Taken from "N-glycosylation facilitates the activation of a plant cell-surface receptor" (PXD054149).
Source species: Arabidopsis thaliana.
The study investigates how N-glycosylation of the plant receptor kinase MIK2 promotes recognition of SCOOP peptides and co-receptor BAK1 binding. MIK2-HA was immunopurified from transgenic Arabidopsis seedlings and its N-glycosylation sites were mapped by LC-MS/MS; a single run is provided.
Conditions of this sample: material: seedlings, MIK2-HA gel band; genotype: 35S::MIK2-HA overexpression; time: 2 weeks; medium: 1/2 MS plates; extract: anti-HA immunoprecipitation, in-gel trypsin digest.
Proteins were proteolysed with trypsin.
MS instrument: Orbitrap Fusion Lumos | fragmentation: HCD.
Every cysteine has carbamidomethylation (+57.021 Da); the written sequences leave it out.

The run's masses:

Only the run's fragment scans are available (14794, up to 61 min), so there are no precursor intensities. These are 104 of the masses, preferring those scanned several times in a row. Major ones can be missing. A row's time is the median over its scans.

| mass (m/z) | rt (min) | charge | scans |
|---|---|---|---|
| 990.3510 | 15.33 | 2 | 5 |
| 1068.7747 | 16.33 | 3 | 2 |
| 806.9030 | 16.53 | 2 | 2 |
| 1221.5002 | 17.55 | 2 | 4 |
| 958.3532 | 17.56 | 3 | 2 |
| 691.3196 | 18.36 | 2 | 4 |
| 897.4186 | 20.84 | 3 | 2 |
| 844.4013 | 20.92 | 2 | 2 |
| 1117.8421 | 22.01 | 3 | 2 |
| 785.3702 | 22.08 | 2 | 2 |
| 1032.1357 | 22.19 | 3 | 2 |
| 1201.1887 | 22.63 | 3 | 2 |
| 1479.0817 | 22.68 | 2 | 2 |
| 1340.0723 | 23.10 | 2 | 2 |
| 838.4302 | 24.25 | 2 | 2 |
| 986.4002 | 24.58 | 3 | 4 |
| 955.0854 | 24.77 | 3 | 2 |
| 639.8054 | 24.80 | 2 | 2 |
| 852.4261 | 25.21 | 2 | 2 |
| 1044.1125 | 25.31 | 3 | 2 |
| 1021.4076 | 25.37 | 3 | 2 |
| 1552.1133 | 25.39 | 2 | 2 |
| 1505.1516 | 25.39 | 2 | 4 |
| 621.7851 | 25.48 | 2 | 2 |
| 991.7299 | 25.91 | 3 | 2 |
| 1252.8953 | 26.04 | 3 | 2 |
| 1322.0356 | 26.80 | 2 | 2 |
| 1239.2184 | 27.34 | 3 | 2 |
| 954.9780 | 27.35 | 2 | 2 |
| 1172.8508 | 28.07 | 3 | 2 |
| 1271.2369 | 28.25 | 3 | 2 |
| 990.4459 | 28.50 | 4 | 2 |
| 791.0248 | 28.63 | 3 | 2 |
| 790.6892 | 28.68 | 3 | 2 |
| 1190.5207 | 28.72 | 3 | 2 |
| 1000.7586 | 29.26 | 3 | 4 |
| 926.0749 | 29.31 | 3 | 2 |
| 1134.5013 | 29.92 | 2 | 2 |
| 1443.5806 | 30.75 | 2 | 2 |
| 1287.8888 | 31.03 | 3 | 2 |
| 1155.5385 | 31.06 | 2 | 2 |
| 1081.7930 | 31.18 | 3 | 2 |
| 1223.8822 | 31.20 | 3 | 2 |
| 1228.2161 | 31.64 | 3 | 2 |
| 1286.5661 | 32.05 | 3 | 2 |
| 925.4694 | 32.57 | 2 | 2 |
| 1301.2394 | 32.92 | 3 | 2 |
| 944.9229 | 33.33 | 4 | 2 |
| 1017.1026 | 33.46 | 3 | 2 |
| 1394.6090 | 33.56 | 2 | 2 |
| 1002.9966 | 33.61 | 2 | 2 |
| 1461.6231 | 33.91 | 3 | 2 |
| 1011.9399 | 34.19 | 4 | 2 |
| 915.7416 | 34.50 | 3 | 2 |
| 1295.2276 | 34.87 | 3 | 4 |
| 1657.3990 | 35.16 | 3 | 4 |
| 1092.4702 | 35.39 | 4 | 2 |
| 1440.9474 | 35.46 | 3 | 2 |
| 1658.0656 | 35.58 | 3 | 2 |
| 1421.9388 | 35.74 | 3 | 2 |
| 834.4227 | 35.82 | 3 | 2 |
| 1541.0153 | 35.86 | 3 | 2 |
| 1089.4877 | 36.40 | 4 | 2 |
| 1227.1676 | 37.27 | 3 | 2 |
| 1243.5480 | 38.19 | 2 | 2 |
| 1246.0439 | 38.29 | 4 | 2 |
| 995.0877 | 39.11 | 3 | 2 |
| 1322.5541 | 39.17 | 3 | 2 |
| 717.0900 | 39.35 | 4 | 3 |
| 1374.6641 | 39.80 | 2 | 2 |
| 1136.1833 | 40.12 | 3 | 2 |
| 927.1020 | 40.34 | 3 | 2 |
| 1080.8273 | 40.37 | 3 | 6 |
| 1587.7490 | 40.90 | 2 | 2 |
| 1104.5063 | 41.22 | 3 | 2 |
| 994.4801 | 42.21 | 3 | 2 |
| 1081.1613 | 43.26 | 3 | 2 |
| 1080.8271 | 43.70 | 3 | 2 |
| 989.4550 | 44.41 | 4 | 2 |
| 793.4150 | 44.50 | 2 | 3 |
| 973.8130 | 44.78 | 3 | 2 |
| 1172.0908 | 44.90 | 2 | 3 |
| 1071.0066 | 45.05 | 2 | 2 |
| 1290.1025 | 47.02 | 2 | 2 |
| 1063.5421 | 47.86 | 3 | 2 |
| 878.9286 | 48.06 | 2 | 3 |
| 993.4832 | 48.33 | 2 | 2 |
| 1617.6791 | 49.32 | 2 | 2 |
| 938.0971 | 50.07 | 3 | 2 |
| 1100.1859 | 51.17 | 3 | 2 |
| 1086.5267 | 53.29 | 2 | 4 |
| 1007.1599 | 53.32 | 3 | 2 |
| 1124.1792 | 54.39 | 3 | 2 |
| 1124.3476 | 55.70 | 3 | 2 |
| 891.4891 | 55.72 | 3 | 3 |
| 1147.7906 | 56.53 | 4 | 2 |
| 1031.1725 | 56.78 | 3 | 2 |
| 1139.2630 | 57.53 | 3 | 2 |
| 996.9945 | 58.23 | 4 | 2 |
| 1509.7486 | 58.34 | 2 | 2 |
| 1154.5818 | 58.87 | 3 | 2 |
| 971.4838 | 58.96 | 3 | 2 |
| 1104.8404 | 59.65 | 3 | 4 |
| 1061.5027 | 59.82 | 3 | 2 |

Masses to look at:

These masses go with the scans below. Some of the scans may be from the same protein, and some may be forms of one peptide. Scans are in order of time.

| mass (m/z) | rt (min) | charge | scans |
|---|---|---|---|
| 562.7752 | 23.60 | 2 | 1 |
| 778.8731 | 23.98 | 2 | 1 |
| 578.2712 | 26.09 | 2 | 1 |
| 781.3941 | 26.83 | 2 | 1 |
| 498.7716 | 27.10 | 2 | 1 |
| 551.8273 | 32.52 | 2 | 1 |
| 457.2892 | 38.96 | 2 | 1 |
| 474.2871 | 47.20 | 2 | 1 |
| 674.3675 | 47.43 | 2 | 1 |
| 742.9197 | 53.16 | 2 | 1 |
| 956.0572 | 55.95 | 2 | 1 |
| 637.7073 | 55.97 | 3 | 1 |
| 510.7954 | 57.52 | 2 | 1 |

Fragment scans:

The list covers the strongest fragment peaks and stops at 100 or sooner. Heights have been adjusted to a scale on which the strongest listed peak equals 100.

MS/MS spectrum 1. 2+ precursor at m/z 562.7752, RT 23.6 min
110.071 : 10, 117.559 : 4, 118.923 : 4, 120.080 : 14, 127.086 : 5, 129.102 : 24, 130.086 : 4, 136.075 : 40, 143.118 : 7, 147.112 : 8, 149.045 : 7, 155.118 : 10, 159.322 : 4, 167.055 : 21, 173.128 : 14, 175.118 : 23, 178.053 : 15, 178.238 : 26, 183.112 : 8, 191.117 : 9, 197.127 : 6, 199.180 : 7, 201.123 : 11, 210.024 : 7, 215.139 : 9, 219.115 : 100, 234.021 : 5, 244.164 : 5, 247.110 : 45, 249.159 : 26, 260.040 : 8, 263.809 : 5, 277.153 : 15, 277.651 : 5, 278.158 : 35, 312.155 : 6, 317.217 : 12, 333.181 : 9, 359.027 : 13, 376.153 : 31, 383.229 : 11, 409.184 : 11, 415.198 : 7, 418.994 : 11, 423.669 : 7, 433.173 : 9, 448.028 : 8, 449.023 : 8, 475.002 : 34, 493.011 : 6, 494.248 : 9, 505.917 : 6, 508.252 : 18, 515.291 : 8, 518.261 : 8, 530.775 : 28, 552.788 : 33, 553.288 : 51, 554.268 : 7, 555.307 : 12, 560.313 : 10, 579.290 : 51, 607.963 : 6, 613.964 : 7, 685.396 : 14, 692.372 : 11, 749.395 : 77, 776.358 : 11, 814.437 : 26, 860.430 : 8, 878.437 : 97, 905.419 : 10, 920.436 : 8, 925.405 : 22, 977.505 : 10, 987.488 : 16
Assigned peaks: 175.118 y1, 409.184 y3, 508.252 y4, 579.290 y5, 692.372 y6, 749.395 y7, 878.437 y8, 977.505 y9, 247.110 b2, 376.153 b3, 433.173 b4, 515.291 y5-CH4SO, 685.396 y7-CH4SO, 814.437 y8-CH4SO, 860.430 y8-H2O, 183.112 b2-CH4SO, 312.155 b3-CH4SO, 219.115 a2, 530.775 p-CH4SO++
Top candidate: M[Oxidation]VEGLAVM[Oxidation]SR
Probability: 99%
From: ABC transporter C family member 1 (ABCC1, Q9C8G9) (or a close relative)

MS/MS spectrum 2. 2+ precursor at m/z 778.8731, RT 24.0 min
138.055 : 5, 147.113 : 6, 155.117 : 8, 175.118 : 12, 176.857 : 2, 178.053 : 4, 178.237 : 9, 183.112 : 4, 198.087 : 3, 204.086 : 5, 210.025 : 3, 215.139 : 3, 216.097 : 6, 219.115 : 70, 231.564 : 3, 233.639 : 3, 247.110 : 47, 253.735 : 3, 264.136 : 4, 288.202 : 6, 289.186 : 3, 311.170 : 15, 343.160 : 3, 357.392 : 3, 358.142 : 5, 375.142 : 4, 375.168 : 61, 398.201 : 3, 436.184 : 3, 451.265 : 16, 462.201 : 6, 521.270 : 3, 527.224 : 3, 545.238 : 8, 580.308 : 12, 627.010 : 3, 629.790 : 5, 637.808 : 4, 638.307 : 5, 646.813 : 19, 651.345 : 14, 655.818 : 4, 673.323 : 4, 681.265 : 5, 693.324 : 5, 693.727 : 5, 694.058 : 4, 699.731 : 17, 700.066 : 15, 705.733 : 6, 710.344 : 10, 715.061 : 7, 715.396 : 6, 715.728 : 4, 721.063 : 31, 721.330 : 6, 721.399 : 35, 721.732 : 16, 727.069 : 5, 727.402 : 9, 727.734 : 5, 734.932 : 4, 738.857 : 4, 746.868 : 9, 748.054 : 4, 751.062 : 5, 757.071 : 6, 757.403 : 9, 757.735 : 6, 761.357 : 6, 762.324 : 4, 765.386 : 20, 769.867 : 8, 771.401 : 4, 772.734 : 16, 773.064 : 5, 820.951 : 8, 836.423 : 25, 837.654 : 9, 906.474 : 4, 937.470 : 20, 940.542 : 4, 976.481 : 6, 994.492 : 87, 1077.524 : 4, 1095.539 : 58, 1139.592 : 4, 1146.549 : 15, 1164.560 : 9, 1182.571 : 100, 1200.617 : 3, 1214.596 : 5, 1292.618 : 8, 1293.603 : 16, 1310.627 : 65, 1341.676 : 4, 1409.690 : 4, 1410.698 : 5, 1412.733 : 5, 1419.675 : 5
Assigned peaks: 175.118 y1, 288.202 y2, 451.265 y3, 580.308 y4, 651.345 y5, 765.386 y6, 836.423 y7, 937.470 y8, 994.492 y9, 1095.539 y10, 1182.571 y11, 1310.627 y12, 655.818 y12++, 1409.690 y13, 247.110 b2, 375.168 b3, 462.201 b4, 976.481 y9-H2O, 1077.524 y10-H2O, 1164.560 y11-H2O, 1292.618 y12-H2O, 1293.603 y12-NH3, 646.813 y12-H2O++, 183.112 b2-CH4SO, 311.170 b3-CH4SO, 358.142 b3-NH3, 398.201 b4-CH4SO, 545.238 b5-H2O, 219.115 a2, 746.868 p-CH4SO++, 769.867 p-H2O++, 198.087 int(QS-H2O), 216.097 int(QS), 1410.698 y13 M+1
Top candidate: M[Oxidation]VQSTGTANAEYLR
Probability: 99%
From: ABC transporter C family member 1 (ABCC1, Q9C8G9)

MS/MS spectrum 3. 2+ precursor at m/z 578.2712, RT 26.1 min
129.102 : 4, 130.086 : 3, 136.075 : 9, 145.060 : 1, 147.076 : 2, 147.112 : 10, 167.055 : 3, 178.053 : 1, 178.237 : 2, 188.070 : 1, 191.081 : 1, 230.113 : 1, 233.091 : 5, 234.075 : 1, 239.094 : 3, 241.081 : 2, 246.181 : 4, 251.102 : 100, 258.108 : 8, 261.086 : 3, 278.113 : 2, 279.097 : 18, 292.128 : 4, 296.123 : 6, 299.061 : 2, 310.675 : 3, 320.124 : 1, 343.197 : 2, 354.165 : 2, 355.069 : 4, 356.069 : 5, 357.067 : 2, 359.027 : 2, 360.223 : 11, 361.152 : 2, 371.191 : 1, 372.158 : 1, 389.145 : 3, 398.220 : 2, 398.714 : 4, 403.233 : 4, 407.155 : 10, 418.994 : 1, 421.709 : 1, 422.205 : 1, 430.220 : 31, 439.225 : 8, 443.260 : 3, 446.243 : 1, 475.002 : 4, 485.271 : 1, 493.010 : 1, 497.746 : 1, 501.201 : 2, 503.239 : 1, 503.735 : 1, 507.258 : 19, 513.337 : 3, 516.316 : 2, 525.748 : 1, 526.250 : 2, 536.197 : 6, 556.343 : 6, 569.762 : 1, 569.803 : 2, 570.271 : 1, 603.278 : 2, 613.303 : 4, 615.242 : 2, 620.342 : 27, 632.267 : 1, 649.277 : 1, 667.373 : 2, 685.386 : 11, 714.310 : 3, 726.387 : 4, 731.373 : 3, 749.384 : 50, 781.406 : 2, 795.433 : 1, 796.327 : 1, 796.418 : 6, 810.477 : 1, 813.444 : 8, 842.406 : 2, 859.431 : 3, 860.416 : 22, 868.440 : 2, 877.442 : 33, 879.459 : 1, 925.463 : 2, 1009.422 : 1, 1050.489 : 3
Assigned peaks: 147.112 y1, 246.181 y2, 360.223 y3, 507.258 y4, 620.342 y5, 310.675 y5++, 749.384 y6, 877.442 y7, 439.225 y7++, 279.097 b2, 407.155 b3, 536.197 b4, 649.277 b5, 1009.422 b8, 129.102 y1-H2O, 130.086 y1-NH3, 343.197 y3-NH3, 443.260 y4-CH4SO, 556.343 y5-CH4SO, 685.386 y6-CH4SO, 731.373 y6-H2O, 813.444 y7-CH4SO, 859.431 y7-H2O, 860.416 y7-NH3, 430.220 y7-H2O++, 261.086 b2-H2O, 389.145 b3-H2O, 251.102 a2, 569.762 p-NH3++, 230.113 int(QE-CO), 258.108 int(QE), 292.128 int(YQ), 361.152 int(M[Oxidation]NV), 371.191 int(QEL), 136.075 immonium Y
Top candidate: DYQELM[Oxidation]NVK
Probability: 99%

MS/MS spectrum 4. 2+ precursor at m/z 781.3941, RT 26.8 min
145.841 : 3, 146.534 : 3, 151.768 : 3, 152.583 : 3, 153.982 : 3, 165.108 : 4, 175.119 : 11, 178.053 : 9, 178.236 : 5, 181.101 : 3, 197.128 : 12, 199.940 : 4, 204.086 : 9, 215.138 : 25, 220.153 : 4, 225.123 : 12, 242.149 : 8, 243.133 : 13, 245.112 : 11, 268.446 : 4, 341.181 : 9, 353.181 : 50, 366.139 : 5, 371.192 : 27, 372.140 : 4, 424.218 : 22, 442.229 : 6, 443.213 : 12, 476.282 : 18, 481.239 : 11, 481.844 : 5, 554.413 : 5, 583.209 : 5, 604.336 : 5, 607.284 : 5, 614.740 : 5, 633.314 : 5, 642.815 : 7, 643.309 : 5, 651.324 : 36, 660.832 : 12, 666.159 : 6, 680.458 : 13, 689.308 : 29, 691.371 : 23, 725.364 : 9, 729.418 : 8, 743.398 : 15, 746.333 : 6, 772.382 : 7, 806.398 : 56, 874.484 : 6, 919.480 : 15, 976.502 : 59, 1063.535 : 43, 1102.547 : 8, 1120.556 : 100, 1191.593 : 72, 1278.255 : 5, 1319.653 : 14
Assigned peaks: 175.119 y1, 476.282 y4, 604.336 y5, 691.371 y6, 806.398 y7, 919.480 y8, 976.502 y9, 1063.535 y10, 1120.556 y11, 1191.593 y12, 1319.653 y13, 243.133 b2, 371.192 b3, 442.229 b4, 643.309 b7, 1102.547 y11-H2O, 651.324 y13-H2O++, 225.123 b2-H2O, 353.181 b3-H2O, 424.218 b4-H2O, 481.239 b5-H2O, 215.138 a2, 772.382 p-H2O++, 242.149 int(IQ)
Top candidate: EIQAGSGIDSQSTIR
Probability: 99%
From: Protein BRASSINOSTEROID INSENSITIVE 1 (BRI1, O22476)

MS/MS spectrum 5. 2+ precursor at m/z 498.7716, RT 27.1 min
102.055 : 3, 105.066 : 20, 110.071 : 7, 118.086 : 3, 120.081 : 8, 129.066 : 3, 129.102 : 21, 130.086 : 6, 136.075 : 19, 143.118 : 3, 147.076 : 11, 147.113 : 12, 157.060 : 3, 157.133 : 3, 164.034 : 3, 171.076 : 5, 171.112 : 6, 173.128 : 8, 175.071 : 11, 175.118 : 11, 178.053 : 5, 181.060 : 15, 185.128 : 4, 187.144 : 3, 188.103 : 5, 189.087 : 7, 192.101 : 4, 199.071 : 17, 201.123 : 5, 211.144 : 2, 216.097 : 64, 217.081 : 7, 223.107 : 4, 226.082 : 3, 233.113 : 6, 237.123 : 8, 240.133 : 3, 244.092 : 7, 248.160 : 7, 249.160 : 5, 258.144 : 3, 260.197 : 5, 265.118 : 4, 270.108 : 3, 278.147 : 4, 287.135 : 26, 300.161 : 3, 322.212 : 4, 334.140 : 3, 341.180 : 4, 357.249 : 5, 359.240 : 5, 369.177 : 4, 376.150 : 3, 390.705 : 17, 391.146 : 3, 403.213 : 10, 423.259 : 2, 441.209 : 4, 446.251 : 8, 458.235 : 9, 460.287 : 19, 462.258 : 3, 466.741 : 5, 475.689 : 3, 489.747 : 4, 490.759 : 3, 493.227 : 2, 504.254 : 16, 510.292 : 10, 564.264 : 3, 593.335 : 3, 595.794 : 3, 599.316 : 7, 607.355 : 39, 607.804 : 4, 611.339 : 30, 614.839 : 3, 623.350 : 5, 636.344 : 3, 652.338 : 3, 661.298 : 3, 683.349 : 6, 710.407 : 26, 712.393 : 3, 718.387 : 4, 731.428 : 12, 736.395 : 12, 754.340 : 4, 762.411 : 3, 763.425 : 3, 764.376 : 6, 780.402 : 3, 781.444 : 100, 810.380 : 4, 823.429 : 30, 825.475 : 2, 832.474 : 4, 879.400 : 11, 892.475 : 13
Assigned peaks: 147.113 y1, 260.197 y2, 423.259 y3, 510.292 y4, 611.339 y5, 710.407 y6, 781.444 y7, 216.097 b2, 287.135 b3, 129.102 y1-H2O, 130.086 y1-NH3, 892.475 y8-NH3, 446.251 y8-H2O++, 199.071 b2-NH3, 270.108 b3-NH3, 369.177 b4-NH3, 188.103 a2, 136.075 immonium Y
Top candidate: SQAVTSYLK
Probability: 99%
From: Disease resistance protein RPP2A (RPP2A, F4JT78)

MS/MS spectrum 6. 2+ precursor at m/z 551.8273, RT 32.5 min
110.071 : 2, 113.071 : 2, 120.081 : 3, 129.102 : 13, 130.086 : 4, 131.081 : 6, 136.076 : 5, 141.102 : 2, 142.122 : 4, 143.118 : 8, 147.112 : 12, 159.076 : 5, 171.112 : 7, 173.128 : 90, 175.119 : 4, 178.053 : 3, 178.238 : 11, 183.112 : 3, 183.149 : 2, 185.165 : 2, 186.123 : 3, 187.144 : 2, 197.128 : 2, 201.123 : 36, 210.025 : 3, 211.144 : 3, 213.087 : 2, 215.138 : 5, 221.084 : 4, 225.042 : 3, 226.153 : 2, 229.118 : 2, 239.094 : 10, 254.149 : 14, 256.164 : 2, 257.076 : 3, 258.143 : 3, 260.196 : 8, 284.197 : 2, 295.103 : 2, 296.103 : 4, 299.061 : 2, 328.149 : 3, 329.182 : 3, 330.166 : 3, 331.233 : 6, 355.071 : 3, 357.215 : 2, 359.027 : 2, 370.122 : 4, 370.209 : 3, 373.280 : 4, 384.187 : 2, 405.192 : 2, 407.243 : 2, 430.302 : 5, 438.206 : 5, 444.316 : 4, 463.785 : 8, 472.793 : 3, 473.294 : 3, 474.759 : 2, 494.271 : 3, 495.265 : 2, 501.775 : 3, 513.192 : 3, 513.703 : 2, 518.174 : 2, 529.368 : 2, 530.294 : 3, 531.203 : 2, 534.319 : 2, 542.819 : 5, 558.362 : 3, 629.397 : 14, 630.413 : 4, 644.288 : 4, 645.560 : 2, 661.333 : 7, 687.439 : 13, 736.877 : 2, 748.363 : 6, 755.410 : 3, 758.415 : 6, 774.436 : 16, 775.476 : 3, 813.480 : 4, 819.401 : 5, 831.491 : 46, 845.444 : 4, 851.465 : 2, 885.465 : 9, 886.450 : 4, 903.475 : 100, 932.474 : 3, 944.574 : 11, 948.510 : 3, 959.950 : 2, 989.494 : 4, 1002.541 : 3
Assigned peaks: 147.112 y1, 260.196 y2, 331.233 y3, 430.302 y4, 529.368 y5, 630.413 y6, 687.439 y7, 831.491 y9, 944.574 y10, 472.793 y10++, 159.076 b2, 329.182 b4, 129.102 y1-H2O, 130.086 y1-NH3, 813.480 y9-H2O, 407.243 y9-H2O++, 463.785 y10-H2O++, 254.149 b3-H2O, 131.081 a2, 542.819 p-H2O++, 258.143 int(LGS), 284.197 int(VAI), 357.215 int(GTVV)
Top candidate: GTLGSGTVVAIK
Probability: 99%
From: Probable LRR receptor-like serine/threonine-protein kinase At1g06840 (At1g06840, C0LGD7)

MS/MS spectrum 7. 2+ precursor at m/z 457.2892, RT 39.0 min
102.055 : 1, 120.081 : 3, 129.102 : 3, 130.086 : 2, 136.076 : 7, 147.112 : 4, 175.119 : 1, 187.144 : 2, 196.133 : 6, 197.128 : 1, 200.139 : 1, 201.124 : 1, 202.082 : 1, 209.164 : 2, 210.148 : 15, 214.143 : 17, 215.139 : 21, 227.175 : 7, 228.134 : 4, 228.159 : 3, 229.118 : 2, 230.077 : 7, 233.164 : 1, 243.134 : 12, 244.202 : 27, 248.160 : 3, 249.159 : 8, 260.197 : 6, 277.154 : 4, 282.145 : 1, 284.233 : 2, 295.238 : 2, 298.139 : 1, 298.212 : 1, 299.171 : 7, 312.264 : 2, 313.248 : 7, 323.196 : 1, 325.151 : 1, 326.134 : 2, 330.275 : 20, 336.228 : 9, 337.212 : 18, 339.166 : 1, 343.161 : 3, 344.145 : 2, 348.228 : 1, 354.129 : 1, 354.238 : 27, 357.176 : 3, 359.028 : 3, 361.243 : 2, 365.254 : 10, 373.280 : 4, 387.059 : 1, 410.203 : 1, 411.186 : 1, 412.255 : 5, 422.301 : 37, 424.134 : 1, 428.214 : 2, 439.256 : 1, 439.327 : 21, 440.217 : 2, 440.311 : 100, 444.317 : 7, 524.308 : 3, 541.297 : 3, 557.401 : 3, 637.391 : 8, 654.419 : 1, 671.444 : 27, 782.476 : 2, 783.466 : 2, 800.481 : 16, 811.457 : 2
Assigned peaks: 147.112 y1, 260.197 y2, 373.280 y3, 444.317 y4, 557.401 y5, 671.444 y6, 336.228 y6++, 800.481 y7, 243.134 b2, 357.176 b3, 541.297 b5, 129.102 y1-H2O, 130.086 y1-NH3, 654.419 y6-NH3, 782.476 y7-H2O, 783.466 y7-NH3, 339.166 b3-H2O, 215.139 a2, 298.212 int(LAI), 299.171 int(NLA), 412.255 int(NLAI), 428.214 int(ENLA), 102.055 immonium E
Top candidate: LENLAILK
Probability: 99%
From: Protein BRASSINOSTEROID INSENSITIVE 1 (BRI1, O22476)

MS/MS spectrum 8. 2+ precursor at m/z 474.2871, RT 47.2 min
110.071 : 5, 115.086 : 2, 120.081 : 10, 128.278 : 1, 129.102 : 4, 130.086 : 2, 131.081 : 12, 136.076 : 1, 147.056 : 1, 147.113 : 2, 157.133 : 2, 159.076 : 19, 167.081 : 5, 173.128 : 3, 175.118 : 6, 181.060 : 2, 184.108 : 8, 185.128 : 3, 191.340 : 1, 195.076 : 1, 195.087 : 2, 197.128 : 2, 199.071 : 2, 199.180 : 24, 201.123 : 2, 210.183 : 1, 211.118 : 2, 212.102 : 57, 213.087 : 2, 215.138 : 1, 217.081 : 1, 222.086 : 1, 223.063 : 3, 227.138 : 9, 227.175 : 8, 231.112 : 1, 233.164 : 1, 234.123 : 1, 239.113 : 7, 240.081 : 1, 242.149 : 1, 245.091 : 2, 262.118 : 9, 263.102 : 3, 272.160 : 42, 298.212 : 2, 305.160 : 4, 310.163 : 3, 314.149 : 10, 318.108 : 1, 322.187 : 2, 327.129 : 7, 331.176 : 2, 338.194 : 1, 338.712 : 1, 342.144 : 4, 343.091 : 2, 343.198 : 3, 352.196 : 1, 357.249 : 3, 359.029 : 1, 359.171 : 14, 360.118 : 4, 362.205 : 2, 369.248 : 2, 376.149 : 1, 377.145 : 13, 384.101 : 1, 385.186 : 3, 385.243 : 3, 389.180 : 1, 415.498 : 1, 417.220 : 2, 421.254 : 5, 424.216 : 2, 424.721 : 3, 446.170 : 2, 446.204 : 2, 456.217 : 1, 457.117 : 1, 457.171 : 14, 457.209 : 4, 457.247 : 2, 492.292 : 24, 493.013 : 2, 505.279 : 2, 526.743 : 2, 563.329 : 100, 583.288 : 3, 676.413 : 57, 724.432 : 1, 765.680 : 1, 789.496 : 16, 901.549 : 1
Assigned peaks: 175.118 y1, 322.187 y2, 421.254 y3, 492.292 y4, 563.329 y5, 676.413 y6, 338.712 y6++, 789.496 y7, 159.076 b2, 272.160 b3, 385.243 b4, 305.160 y2-NH3, 131.081 a2, 357.249 a4, 157.133 int(AL-CO), 185.128 int(AL), 199.180 int(LI-CO), 227.175 int(LI), 242.149 int(AAV), 298.212 int(ALI), 369.248 int(ALIA), 120.081 immonium F
Top candidate: SALIAAVFR
Probability: 99%
From: ABC transporter C family member 1 (ABCC1, Q9C8G9) (or a close relative)

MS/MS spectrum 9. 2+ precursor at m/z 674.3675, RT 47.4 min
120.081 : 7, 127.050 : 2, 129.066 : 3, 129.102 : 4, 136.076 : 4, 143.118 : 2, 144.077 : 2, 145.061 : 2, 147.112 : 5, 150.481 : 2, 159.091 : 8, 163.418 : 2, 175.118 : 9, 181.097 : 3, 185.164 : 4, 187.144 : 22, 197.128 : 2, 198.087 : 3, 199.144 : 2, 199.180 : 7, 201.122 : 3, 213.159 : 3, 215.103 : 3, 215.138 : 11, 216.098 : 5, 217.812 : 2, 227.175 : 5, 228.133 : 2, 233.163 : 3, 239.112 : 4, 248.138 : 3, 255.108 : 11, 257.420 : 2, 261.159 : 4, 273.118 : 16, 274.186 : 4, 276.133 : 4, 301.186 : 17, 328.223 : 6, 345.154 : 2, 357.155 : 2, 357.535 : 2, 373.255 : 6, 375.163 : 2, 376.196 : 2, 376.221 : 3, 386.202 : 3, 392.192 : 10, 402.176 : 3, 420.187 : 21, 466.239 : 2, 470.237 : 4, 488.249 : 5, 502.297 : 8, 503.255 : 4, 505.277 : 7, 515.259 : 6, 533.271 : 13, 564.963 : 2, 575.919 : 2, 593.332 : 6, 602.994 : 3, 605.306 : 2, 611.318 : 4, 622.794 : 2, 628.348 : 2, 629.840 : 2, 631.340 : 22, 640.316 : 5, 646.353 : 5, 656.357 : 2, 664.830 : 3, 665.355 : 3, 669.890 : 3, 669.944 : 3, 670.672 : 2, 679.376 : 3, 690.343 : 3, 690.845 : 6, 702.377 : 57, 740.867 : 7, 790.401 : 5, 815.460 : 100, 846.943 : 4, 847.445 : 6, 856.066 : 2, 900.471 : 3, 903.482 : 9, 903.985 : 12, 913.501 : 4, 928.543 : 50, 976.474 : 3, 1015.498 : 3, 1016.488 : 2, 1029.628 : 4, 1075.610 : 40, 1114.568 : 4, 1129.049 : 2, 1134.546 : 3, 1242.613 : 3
Assigned peaks: 175.118 y1, 274.186 y2, 373.255 y3, 502.297 y4, 631.340 y5, 702.377 y6, 815.460 y7, 928.543 y8, 1075.610 y9, 145.061 b2, 273.118 b3, 420.187 b4, 533.271 b5, 646.353 b6, 593.332 y10-H2O++, 127.050 b2-H2O, 255.108 b3-H2O, 402.176 b4-H2O, 515.259 b5-H2O, 628.348 b6-H2O, 392.192 a4, 505.277 a5, 665.355 p-H2O++, 198.087 int(SQ-H2O), 199.144 int(VV), 199.180 int(IL-CO), 216.098 int(SQ), 227.175 int(IL), 233.163 int(FI-CO), 248.138 int(QF-CO), 261.159 int(FI), 276.133 int(QF), 120.081 immonium F
Top candidate: GSQFILAEEVVR
Probability: 99%
From: Disease resistance protein RPP2A (RPP2A, F4JT78)

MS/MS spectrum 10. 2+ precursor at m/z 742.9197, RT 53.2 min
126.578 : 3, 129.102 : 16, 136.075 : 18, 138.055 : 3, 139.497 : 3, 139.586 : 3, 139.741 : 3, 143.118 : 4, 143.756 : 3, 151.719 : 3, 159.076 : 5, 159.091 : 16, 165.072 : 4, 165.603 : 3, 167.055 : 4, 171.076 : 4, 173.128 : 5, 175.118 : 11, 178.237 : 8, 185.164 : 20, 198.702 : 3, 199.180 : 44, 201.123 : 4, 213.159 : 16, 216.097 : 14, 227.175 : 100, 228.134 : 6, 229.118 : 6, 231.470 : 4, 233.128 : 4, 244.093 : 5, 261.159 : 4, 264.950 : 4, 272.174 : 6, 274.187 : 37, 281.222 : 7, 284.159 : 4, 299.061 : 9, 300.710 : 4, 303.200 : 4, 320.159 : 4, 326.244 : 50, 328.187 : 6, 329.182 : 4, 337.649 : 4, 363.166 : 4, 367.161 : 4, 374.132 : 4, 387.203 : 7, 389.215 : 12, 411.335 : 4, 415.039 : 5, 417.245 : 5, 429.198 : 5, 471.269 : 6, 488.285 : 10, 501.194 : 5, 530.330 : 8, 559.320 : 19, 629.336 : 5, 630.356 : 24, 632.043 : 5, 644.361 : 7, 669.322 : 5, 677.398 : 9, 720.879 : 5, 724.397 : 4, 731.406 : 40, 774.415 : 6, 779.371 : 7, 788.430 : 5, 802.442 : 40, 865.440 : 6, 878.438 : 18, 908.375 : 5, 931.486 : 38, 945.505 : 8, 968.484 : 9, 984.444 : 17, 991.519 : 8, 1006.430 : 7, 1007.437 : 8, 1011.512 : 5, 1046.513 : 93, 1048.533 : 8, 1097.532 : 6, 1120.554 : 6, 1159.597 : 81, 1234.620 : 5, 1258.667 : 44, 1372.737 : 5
Assigned peaks: 175.118 y1, 274.187 y2, 389.215 y3, 488.285 y4, 559.320 y5, 630.356 y6, 731.406 y7, 802.442 y8, 931.486 y9, 1046.513 y10, 1159.597 y11, 1258.667 y12, 227.175 b2, 326.244 b3, 199.180 a2, 185.164 int(LV-CO), 201.123 int(LD-CO), 213.159 int(LV), 229.118 int(LD), 328.187 int(VLD), 429.198 int(LDEA)
Top candidate: ILVLDEATAAVDVR
Probability: 99%
From: ABC transporter C family member 1 (ABCC1, Q9C8G9) (or a close relative)

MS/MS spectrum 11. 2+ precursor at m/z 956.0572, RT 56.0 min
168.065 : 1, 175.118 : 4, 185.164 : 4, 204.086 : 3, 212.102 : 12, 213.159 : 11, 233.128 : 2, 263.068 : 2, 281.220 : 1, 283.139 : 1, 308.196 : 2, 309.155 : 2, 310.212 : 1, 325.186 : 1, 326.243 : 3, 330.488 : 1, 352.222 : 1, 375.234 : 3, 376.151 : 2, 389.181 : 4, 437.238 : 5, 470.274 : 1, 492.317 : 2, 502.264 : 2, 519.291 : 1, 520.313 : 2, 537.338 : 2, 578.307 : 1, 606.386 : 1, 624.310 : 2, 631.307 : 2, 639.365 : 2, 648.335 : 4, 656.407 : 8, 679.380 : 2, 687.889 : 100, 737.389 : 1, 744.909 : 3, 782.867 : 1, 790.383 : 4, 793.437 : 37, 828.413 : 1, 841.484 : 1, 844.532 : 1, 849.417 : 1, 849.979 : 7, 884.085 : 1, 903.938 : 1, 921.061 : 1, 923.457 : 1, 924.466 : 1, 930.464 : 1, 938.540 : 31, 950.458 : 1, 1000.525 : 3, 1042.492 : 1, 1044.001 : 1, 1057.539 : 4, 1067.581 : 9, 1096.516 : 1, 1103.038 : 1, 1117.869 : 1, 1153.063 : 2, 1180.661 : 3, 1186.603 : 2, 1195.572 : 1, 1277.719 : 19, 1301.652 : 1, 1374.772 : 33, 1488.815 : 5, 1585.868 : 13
Assigned peaks: 175.118 y1, 375.234 y3, 656.407 y6, 841.484 y8, 938.540 y9, 1067.581 y10, 1180.661 y11, 1277.719 y12, 639.365 y12++, 1374.772 y13, 687.889 y13++, 1488.815 y14, 744.909 y14++, 1585.868 y15, 793.437 y15++, 849.979 y16++, 213.159 b2, 326.243 b3, 537.338 b5, 844.532 b8, 679.380 y13-NH3++, 520.313 b5-NH3, 185.164 a2, 212.102 int(PN), 283.139 int(PGQ), 308.196 int(PPI), 309.155 int(PNP), 325.186 int(LPN), 437.238 int(PPIE), 519.291 int(PNPPI), 648.335 int(PNPPIE)
Top candidate: VLLPNPPIEPGQPAISIR
Probability: 99%
From: ABC transporter C family member 1 (ABCC1, Q9C8G9)

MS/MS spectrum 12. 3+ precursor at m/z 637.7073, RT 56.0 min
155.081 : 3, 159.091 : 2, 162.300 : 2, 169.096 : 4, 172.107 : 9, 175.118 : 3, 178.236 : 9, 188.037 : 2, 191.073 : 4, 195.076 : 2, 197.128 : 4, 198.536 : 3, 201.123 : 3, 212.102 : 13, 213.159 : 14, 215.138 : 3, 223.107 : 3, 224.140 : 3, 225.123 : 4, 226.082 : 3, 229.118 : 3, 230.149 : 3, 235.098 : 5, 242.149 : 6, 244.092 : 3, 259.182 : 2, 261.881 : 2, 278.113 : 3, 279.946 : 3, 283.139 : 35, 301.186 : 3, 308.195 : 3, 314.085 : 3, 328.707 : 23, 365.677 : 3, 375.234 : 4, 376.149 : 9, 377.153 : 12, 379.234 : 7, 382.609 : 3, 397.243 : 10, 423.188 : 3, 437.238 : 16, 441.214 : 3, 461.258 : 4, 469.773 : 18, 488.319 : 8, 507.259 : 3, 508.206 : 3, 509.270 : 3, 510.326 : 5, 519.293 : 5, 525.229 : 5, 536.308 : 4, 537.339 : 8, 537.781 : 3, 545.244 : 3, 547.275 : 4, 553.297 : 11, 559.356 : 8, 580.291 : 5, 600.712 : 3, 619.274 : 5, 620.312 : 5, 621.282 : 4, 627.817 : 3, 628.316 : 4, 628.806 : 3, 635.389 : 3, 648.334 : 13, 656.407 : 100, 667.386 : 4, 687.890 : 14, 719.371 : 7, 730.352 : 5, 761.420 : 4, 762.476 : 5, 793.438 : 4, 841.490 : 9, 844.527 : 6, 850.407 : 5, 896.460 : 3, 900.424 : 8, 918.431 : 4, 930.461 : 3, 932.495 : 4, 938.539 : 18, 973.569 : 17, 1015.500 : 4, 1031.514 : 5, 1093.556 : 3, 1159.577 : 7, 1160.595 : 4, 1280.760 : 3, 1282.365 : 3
The same neutral mass as scan 11, at another charge and at about the same time. Recurring here: scan 11's b8, y1, y3, y6, y8, y9, y13++ and y15++.
Assigned peaks: 175.118 y1, 375.234 y3, 488.319 y4, 559.356 y5, 656.407 y6, 328.707 y6++, 841.490 y8, 938.539 y9, 469.773 y9++, 687.890 y13++, 793.438 y15++, 213.159 b2, 537.339 b5, 844.527 b8, 973.569 b9, 461.258 y9-NH3++, 283.139 int(PGQ), 308.195 int(PPI), 437.238 int(PPIE), 519.293 int(PNPPI), 648.334 int(PNPPIE)
Top candidate: VLLPNPPIEPGQPAISIR
Probability: 99%
From: ABC transporter C family member 1 (ABCC1, Q9C8G9)

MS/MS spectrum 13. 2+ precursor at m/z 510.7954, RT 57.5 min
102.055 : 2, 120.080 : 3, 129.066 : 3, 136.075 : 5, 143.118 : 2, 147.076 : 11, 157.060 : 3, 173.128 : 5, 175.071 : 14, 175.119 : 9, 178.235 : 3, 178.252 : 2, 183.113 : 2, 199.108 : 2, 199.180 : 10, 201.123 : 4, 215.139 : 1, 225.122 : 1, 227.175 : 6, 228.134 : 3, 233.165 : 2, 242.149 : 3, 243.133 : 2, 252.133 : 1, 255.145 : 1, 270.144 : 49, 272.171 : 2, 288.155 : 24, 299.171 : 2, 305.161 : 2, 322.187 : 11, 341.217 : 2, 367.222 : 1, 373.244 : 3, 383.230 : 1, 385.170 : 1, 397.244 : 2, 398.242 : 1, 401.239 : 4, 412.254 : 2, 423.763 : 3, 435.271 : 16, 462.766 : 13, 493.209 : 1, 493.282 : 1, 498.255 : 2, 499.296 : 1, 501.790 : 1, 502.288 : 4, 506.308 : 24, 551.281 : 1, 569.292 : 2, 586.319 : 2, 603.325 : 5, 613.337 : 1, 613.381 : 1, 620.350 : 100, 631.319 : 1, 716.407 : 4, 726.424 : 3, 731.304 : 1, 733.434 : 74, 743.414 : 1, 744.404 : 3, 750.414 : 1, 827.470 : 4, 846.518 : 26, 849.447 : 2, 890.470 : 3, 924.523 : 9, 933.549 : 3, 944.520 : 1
Assigned peaks: 175.119 y1, 322.187 y2, 435.271 y3, 506.308 y4, 620.350 y5, 733.434 y6, 367.222 y6++, 846.518 y7, 423.763 y7++, 933.549 y8, 175.071 b2, 288.155 b3, 401.239 b4, 586.319 b6, 305.161 y2-NH3, 603.325 y5-NH3, 716.407 y6-NH3, 157.060 b2-H2O, 270.144 b3-H2O, 383.230 b4-H2O, 498.255 b5-NH3, 569.292 b6-NH3, 147.076 a2, 373.244 a4, 501.790 p-H2O++, 173.128 int(SL-CO), 183.113 int(SL-H2O), 199.180 int(LL-CO), 201.123 int(SL), 227.175 int(LL), 228.134 int(LN), 299.171 int(LNA), 341.217 int(LLN), 412.254 int(LLNA), 120.080 immonium F
Top candidate: SSLLNALFR
Probability: 99%
From: ABC transporter C family member 1 (ABCC1, Q9C8G9) (or a close relative)

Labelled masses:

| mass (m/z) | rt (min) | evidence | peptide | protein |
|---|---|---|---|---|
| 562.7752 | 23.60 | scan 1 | M[Oxidation]VEGLAVM[Oxidation]SR | ABCC1 (or a close relative) |
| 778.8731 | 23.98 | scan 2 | M[Oxidation]VQSTGTANAEYLR | ABCC1 |
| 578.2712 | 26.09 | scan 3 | DYQELM[Oxidation]NVK | - |
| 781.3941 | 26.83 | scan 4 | EIQAGSGIDSQSTIR | BRI1 |
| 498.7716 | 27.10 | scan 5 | SQAVTSYLK | RPP2A |
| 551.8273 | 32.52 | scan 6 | GTLGSGTVVAIK | At1g06840 |
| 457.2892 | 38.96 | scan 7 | LENLAILK | BRI1 |
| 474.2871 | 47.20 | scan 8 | SALIAAVFR | ABCC1 (or a close relative) |
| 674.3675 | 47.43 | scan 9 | GSQFILAEEVVR | RPP2A |
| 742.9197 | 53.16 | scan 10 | ILVLDEATAAVDVR | ABCC1 (or a close relative) |
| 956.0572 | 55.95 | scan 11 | VLLPNPPIEPGQPAISIR | ABCC1 |
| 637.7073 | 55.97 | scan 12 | VLLPNPPIEPGQPAISIR | ABCC1 |
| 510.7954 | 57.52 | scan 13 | SSLLNALFR | ABCC1 (or a close relative) |

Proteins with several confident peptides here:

- Scans 1, 2, 8, 10, 11, 12 and 13: 6 peptides of ABC transporter C family member 1 (ABCC1, Q9C8G9). These scans cover residues 373-381, 600-617, 1278-1286, 1394-1407, 1469-1482 and 1588-1597 of its 1622 residues. 4 of the peptides could also come from a close relative.
- Scans 4 and 7: 2 peptides of Protein BRASSINOSTEROID INSENSITIVE 1 (BRI1, O22476). These scans cover residues 535-542 and 1157-1171 of its 1196 residues.
- Scans 5 and 9: 2 peptides of Disease resistance protein RPP2A (RPP2A, F4JT78). These scans cover residues 559-567 and 720-731 of its 1309 residues.